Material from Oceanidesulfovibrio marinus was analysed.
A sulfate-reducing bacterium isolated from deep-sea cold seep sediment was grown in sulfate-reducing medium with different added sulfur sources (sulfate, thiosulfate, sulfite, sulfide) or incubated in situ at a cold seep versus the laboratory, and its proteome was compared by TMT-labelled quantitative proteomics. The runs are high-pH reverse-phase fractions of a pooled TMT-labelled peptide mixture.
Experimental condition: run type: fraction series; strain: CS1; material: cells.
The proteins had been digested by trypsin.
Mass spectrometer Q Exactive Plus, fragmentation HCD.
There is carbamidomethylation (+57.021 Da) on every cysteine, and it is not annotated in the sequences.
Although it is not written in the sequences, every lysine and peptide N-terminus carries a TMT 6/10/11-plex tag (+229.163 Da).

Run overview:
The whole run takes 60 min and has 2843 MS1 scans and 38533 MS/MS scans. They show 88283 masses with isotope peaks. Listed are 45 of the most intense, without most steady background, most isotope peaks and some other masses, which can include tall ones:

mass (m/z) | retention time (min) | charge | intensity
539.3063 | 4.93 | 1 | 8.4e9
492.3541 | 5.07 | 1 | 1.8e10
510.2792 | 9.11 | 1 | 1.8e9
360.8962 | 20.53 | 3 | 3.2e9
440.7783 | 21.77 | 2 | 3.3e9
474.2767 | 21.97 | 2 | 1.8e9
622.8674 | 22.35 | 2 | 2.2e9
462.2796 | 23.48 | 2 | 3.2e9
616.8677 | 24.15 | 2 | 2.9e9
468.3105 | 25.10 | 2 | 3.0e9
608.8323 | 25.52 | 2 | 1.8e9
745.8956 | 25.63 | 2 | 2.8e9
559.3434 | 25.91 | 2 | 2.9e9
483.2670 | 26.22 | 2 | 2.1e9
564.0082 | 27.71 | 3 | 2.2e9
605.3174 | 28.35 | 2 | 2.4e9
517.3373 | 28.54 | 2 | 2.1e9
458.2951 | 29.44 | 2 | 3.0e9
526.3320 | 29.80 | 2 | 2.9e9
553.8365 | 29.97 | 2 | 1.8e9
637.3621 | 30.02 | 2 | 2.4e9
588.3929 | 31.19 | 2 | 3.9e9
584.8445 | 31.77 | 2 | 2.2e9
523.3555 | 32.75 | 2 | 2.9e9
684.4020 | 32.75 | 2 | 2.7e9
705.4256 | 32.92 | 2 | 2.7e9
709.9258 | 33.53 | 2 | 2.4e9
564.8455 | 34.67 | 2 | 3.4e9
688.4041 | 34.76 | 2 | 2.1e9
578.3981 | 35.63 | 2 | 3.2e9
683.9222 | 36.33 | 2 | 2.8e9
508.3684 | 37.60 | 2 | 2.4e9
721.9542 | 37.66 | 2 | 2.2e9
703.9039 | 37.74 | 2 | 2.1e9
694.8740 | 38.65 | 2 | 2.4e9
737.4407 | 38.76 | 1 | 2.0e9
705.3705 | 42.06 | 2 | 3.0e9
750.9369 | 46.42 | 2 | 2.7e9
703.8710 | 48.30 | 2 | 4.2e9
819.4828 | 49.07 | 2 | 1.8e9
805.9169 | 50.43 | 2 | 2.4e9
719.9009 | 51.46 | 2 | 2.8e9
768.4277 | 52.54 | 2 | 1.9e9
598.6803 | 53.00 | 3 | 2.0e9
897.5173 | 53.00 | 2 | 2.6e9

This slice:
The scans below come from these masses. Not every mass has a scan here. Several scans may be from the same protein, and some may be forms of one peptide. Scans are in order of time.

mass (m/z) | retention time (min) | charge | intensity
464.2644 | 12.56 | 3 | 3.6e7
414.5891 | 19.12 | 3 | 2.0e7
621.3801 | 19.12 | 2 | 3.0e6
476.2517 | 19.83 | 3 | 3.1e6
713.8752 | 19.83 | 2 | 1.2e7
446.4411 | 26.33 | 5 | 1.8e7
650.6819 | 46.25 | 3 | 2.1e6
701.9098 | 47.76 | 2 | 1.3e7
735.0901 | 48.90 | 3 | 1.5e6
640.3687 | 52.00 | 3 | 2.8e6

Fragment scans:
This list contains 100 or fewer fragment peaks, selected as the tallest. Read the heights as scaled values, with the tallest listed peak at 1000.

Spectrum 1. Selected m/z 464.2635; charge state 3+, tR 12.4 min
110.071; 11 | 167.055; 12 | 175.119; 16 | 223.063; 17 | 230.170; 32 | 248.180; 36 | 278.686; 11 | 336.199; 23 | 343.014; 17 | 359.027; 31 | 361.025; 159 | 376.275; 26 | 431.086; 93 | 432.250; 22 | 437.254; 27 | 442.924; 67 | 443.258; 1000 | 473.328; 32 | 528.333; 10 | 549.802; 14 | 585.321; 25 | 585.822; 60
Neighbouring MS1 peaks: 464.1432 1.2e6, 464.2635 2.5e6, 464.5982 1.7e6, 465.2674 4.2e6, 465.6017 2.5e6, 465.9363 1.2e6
Putative IDs: not identified

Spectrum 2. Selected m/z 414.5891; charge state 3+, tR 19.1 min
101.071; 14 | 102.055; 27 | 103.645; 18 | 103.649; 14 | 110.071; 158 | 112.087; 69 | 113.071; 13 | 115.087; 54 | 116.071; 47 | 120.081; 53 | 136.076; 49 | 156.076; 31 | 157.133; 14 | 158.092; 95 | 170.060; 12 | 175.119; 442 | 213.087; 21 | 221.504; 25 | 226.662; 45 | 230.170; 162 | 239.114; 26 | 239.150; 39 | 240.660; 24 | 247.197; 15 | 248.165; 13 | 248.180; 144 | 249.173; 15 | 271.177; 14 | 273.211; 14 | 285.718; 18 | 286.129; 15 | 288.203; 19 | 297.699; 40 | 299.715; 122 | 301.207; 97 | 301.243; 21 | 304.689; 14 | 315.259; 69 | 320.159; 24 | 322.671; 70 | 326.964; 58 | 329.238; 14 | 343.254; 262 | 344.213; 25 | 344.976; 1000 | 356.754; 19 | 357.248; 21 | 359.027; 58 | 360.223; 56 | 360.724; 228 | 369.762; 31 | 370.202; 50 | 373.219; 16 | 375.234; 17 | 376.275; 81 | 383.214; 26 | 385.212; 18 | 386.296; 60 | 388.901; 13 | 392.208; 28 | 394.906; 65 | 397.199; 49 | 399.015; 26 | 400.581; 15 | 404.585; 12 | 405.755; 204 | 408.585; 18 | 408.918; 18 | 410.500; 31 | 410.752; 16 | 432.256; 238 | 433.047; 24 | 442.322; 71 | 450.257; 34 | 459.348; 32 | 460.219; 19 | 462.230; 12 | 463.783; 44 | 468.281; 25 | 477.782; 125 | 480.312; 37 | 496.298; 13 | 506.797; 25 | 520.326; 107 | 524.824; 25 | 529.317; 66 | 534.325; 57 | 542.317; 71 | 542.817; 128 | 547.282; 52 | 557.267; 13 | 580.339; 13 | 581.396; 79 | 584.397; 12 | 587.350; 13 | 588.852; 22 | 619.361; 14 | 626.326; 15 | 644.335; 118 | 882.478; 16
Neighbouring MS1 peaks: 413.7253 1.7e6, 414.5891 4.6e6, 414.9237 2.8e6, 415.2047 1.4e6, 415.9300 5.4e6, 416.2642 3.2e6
Putative IDs:
#1 IVRPDGSIR | firm, 99%
Labelled peaks: 112.087 = imm R-NH3 | 158.092 = y1-NH3 | 175.119 = y1 | 230.170 = tag ion | 271.177 = y2-NH3 | 288.203 = y2 | 299.715 = b3++ | 315.259 = a1 | 322.671 = y6++ | 343.254 = b1 | 375.234 = y3 | 392.208 = y7-NH3++ | 405.755 = b5++ | 408.585 = precursor-H2O+++ | 408.918 = precursor-H2O+++ isotope | 432.256 = y4 | 442.322 = b2 | 450.257 = y8++ | 477.782 = b7++ | 534.325 = b8++ | 547.282 = y5 | 581.396 = b3-NH3 | 626.326 = y6-H2O | 644.335 = y6 | 882.478 = y8-NH3

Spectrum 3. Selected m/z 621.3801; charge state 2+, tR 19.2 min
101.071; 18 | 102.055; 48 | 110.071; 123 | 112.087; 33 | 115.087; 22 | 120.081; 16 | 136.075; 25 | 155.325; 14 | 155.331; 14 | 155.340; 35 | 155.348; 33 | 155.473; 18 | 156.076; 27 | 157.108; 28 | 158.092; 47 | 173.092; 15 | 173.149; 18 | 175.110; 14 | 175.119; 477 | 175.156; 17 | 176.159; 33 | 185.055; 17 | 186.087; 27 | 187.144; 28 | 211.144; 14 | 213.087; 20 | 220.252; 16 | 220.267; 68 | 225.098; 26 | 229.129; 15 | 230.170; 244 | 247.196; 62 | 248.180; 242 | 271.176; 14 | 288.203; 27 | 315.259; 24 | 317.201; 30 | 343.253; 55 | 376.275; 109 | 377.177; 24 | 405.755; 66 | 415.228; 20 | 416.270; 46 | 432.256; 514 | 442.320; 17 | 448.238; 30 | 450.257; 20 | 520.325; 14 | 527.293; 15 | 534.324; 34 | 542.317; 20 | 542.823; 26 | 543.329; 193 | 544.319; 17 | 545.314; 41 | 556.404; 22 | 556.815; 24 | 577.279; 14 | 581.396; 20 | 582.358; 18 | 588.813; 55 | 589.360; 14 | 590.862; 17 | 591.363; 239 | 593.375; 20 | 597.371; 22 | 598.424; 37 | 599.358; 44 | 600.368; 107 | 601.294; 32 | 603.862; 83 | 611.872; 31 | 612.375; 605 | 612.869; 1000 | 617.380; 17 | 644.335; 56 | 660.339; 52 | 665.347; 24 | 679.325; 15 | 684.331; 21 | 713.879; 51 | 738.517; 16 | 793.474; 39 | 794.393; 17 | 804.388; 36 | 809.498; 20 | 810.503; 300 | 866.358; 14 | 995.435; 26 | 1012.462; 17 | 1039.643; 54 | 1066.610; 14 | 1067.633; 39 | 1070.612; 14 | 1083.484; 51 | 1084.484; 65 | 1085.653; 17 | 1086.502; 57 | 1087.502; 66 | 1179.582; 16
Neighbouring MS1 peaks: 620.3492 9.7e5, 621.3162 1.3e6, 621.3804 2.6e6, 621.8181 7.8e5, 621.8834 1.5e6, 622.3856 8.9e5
Same neutral mass as scan 2, in a different charge state and at about the same time. The peaks in common include that scan's b2, b5++, b8++, y1, y2, y4, y6 and y8++.
Putative IDs:
#1 IVRPDGSIR | good, 95%
Labelled peaks: 112.087 = imm R-NH3 | 157.108 = y1-H2O | 158.092 = y1-NH3 | 175.119 = y1 | 213.087 = internal-PD | 230.170 = tag ion | 271.176 = y2-NH3 | 288.203 = y2 | 315.259 = a1 | 343.253 = b1 | 405.755 = b5++ | 415.228 = y4-NH3 | 432.256 = y4 | 442.320 = b2 | 450.257 = y8++ | 534.324 = b8++ | 581.396 = b3-NH3 | 598.424 = b3 | 612.375 = precursor-H2O++ | 612.869 = precursor-NH3++ | 644.335 = y6 | 793.474 = b5-NH3 | 810.503 = b5 | 1039.643 = a8 | 1067.633 = b8

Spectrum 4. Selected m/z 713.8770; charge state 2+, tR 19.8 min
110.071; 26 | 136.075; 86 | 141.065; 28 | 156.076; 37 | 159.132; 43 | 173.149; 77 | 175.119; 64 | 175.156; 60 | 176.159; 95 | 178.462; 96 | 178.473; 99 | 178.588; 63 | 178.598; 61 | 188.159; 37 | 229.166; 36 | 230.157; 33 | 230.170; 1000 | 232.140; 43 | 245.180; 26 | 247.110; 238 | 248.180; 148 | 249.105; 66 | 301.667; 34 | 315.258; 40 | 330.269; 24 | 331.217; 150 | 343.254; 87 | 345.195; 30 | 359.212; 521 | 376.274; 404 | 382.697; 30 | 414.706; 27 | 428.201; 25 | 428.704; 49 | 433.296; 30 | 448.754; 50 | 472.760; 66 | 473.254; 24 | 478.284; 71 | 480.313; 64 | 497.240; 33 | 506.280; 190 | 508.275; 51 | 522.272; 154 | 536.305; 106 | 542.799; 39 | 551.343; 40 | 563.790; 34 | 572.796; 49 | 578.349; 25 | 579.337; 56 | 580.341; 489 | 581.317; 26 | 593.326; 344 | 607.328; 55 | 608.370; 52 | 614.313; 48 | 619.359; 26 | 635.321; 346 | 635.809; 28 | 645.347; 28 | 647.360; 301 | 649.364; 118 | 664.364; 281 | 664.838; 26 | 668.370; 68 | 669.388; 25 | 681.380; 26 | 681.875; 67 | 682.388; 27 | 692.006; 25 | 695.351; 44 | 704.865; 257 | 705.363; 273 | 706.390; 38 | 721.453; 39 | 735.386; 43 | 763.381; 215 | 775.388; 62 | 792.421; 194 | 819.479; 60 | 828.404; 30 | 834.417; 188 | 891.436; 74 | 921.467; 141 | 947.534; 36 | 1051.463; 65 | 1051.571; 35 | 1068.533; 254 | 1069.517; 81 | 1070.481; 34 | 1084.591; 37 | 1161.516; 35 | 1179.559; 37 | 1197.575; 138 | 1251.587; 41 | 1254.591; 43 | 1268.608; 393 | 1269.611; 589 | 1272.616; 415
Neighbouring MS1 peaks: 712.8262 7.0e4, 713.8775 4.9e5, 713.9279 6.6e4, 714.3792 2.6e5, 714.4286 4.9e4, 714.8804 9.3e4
Putative IDs:
#1 EFEQAGCK | firm, 99%
Labelled peaks: 230.170 = tag ion | 331.217 = a1 | 359.212 = b1 | 376.274 = y1 | 478.284 = a2 | 506.280 = b2 | 536.305 = y2 | 593.326 = y3 | 607.328 = a3 | 635.321 = b3 | 664.364 = y4 | 704.865 = precursor-H2O++ | 705.363 = precursor-NH3++ | 735.386 = a4 | 763.381 = b4 | 775.388 = y5-NH3 | 792.421 = y5 | 834.417 = b5 | 891.436 = b6 | 921.467 = y6 | 1051.463 = b7 | 1068.533 = y7
Likely interfering peptide: LHQLSAGDK (2+, m/z 713.92): 480.313 = b2 | 608.370 = b3 | 619.359 = y4 | 706.390 = y5 | 721.453 = b4 | 819.479 = y6 | 947.534 = y7 | 1051.571 = b8 | 1084.591 = y8

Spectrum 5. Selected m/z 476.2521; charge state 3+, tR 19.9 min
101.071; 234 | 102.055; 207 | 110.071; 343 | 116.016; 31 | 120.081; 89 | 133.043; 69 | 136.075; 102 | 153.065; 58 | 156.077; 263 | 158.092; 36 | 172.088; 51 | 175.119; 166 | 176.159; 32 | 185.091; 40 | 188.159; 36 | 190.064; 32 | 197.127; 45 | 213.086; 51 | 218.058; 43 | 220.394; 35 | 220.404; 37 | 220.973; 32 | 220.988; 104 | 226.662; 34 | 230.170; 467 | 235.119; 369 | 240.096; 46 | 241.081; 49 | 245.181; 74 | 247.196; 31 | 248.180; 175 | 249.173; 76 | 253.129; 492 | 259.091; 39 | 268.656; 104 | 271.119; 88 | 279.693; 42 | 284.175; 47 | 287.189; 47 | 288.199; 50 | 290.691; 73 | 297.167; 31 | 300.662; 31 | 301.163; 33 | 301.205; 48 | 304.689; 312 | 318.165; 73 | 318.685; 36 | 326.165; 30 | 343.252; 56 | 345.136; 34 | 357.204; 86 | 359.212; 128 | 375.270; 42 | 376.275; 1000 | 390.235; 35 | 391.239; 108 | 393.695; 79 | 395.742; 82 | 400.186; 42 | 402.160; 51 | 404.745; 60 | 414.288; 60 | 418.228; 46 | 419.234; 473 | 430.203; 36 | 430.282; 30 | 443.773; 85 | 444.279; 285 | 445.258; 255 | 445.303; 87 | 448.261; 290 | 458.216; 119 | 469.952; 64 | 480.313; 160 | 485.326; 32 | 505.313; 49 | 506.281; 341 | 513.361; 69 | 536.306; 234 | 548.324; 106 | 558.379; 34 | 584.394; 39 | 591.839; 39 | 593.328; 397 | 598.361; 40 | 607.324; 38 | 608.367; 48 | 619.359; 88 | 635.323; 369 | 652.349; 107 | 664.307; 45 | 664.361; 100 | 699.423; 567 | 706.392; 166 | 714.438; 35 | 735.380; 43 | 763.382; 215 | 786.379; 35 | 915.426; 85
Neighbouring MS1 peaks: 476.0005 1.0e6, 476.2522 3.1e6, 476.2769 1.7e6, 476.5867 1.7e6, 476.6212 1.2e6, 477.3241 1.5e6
Same neutral mass as scan 4, in a different charge state and at about the same time. The peaks in common include that scan's b1, b2, b3, b4, y1, y2, y3 and y4.
Putative IDs:
#1 EFEQAGCK | firm, 99%
Labelled peaks: 101.071 = imm Q | 102.055 = imm E | 120.081 = imm F | 133.043 = imm C(cam) | 230.170 = tag ion | 268.656 = y2++ | 297.167 = y3++ | 359.212 = b1 | 376.275 = y1 | 506.281 = b2 | 536.306 = y2 | 593.328 = y3 | 607.324 = a3 | 635.323 = b3 | 664.361 = y4 | 763.382 = b4
Likely interfering peptide: LHQLSAGDK (3+, m/z 476.29): 480.313 = b2 | 548.324 = y3 | 608.367 = b3 | 619.359 = y4 | 706.392 = y5

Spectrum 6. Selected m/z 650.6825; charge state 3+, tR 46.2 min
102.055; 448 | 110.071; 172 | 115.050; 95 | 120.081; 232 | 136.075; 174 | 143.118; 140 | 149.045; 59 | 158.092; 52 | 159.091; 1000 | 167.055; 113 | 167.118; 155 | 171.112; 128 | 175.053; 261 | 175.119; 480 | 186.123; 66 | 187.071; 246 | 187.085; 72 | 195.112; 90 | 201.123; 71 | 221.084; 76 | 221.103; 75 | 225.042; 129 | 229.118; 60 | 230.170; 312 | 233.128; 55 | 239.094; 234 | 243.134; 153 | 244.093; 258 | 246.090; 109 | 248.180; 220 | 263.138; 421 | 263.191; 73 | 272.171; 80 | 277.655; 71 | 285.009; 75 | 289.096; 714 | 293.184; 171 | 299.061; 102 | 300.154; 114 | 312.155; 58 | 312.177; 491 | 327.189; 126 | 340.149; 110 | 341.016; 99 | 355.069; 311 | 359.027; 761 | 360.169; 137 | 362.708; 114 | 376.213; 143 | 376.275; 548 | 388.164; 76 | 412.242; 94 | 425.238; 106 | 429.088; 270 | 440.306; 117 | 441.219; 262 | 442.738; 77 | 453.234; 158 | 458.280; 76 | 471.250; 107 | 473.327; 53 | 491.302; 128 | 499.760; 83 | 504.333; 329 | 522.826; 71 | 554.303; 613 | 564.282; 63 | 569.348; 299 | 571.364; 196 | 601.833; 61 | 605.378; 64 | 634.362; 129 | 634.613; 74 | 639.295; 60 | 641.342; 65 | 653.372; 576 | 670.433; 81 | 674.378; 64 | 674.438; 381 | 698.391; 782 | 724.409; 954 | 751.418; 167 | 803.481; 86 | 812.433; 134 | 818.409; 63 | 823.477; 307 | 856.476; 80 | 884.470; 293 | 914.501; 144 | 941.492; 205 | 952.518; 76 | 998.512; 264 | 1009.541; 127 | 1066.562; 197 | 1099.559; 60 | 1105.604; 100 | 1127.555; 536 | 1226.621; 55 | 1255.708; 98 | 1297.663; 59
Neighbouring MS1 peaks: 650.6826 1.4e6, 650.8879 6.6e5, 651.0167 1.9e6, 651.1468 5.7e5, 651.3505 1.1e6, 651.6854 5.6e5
Putative IDs:
#1 PLEEWGGEVAVLEHR | firm, 99%
Labelled peaks: 102.055 = imm E | 110.071 = imm H | 115.050 = internal-GG | 143.118 = internal-VA-CO | 158.092 = y1-NH3 | 159.091 = imm W | 171.112 = internal-VA | 175.119 = y1 | 187.071 = internal-GE | 201.123 = internal-EV-CO | 229.118 = internal-EV | 230.170 = tag ion | 243.134 = internal-LE | 244.093 = internal-GGE | 277.655 = y4++ | 300.154 = internal-EVA | 312.177 = y2 | 327.189 = y5++ | 362.708 = y6++ | 412.242 = y7++ | 440.306 = b2 | 441.219 = y3 | 554.303 = y4 | 569.348 = b3 | 653.372 = y5 | 698.391 = b4 | 724.409 = y6 | 823.477 = y7 | 856.476 = a5 | 884.470 = b5 | 941.492 = b6 | 952.518 = y8 | 998.512 = b7 | 1009.541 = y9 | 1066.562 = y10 | 1099.559 = a8 | 1127.555 = b8 | 1226.621 = b9 | 1297.663 = b10

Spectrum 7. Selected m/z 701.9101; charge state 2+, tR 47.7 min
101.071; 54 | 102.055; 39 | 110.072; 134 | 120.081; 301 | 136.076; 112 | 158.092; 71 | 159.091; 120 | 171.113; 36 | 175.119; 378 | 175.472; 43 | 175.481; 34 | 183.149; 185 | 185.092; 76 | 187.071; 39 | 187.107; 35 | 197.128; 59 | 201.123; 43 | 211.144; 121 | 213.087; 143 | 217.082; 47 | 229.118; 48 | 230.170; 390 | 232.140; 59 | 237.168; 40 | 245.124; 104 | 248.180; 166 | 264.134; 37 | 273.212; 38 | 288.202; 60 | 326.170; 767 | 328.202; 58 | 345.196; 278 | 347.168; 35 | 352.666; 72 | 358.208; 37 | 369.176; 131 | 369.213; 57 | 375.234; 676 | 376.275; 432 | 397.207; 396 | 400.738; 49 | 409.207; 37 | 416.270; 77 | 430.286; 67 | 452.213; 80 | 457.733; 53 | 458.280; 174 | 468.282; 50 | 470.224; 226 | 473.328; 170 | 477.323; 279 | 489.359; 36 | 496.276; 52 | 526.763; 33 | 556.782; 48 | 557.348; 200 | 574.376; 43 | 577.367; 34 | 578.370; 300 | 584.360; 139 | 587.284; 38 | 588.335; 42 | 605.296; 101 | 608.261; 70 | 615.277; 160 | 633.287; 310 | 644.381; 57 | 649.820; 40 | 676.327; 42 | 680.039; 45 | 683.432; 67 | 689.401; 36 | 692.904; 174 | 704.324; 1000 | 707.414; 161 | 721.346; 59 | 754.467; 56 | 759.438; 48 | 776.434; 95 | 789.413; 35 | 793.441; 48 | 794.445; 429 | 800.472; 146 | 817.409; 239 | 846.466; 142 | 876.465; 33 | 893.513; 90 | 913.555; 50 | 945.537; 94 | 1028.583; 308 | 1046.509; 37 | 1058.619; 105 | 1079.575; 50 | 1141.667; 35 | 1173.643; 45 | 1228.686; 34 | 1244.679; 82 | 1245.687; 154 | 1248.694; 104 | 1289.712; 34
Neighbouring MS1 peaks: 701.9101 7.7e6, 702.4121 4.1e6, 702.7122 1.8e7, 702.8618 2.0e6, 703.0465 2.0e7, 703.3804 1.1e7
Putative IDs:
#1 DLVSGVLDLSR | firm, 99%
Labelled peaks: 158.092 = y1-NH3 | 175.119 = y1 | 230.170 = tag ion | 245.124 = y2-NH3 | 345.196 = b1 | 358.208 = y3-NH3 | 375.234 = y3 | 430.286 = a2 | 458.280 = b2 | 557.348 = b3 | 644.381 = b4 | 692.904 = precursor-H2O++ | 759.438 = y7 | 800.472 = b6 | 846.466 = y8 | 913.555 = b7 | 945.537 = y9 | 1028.583 = b8 | 1058.619 = y10 | 1141.667 = b9 | 1228.686 = b10

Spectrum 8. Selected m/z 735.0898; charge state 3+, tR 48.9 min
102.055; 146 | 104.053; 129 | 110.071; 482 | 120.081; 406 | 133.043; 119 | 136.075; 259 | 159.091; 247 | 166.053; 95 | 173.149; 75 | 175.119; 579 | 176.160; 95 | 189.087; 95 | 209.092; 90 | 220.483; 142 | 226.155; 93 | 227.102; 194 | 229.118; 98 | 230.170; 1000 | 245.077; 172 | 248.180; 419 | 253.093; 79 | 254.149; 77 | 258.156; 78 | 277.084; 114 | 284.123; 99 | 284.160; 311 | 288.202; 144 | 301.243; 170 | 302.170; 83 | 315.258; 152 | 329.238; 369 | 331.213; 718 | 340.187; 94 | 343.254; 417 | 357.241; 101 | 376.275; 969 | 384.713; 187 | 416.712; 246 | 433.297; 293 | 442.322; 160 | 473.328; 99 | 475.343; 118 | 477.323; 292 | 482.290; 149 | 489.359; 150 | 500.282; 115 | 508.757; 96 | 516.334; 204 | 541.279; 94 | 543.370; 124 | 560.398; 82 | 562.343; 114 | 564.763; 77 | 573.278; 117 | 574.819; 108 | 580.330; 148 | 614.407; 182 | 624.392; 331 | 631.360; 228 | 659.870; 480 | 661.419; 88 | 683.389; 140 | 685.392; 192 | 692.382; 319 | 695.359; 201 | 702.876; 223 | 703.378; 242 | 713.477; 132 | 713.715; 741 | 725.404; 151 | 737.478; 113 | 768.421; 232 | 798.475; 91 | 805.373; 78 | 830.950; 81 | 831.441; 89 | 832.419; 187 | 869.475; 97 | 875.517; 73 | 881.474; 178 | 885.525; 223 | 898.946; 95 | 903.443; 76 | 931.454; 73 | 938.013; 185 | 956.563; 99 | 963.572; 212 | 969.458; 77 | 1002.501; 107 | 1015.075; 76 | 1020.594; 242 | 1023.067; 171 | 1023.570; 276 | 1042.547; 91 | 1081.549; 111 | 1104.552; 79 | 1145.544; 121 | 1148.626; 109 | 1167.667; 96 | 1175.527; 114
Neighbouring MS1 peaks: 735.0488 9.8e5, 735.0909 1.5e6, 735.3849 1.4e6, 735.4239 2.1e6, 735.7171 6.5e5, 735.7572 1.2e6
Putative IDs:
#1 VLTAVGDAVCIVDKER | firm, 99%
Labelled peaks: 102.055 = imm E | 133.043 = imm C(cam) | 175.119 = y1 | 230.170 = tag ion | 301.243 = a1 | 329.238 = b1 | 331.213 = y3++ | 442.322 = b2 | 543.370 = b3 | 574.819 = y7++ | 614.407 = b4 | 659.870 = y9++ | 661.419 = y3 | 713.477 = b5 | 830.950 = y13++ | 875.517 = y5 | 881.474 = y14++ | 885.525 = b7 | 938.013 = y15++ | 956.563 = b8 | 1015.075 = b15++ | 1148.626 = y7

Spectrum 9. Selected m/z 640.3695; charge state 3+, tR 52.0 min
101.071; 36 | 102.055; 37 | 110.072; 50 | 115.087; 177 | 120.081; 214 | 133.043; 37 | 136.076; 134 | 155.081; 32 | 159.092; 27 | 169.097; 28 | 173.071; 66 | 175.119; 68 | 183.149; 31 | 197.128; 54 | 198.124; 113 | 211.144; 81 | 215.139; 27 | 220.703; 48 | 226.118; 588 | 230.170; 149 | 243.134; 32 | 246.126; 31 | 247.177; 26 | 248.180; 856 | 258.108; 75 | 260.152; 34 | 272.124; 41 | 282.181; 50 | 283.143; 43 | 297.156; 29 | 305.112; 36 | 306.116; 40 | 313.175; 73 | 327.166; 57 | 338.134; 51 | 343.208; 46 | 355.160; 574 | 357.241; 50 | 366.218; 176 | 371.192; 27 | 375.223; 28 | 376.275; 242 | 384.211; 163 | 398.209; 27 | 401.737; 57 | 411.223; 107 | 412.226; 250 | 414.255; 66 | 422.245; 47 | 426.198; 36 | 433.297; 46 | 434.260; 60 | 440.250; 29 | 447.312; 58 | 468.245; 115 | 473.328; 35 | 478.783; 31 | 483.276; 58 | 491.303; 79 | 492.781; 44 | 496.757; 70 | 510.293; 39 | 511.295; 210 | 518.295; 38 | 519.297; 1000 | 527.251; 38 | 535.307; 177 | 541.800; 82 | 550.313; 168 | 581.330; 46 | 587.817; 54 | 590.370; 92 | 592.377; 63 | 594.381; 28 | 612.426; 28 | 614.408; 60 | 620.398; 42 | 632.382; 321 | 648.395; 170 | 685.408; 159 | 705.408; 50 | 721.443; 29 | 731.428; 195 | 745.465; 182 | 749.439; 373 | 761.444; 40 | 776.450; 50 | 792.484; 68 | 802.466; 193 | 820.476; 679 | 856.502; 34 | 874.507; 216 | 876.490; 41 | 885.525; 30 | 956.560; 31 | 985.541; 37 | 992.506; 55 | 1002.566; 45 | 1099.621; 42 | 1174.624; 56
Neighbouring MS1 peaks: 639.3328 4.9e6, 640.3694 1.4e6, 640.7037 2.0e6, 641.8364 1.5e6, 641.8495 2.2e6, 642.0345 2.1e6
Putative IDs:
#1 VLTAVGDAVCIVDK picked at isotope +1 | speculative, 30%
Labelled peaks: 133.043 = imm C(cam) | 230.170 = tag ion | 376.275 = y1 | 491.303 = y2 | 590.370 = y3 | 614.408 = b4 | 885.525 = b7 | 956.560 = b8

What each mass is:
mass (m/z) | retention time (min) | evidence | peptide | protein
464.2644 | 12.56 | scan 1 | no label | -
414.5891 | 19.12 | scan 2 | IVRPDGSIR | histidine kinase (A0ABX6NGT2)
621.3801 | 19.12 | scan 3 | IVRPDGSIR | histidine kinase (A0ABX6NGT2)
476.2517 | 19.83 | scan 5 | EFEQAGCK | histidine kinase (A0ABX6NGT2)
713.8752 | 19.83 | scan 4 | EFEQAGCK | histidine kinase (A0ABX6NGT2)
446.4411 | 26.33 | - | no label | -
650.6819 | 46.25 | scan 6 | PLEEWGGEVAVLEHR | histidine kinase (A0ABX6NGT2)
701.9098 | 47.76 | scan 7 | DLVSGVLDLSR | histidine kinase (A0ABX6NGT2)
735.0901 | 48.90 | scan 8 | VLTAVGDAVCIVDKER | histidine kinase (A0ABX6NGT2)
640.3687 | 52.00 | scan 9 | VLTAVGDAVCIVDK picked at isotope +1 (only a guess) | histidine kinase (A0ABX6NGT2), if the peptide is right

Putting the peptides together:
- Scans 2, 3, 4, 5, 6, 7 and 8: 5 peptides of histidine kinase (E8L03_10560, A0ABX6NGT2). These scans cover residues 320-328, 376-391, 431-445, 552-562 and 689-696 of its 743 residues. Scan 9 may belong here too.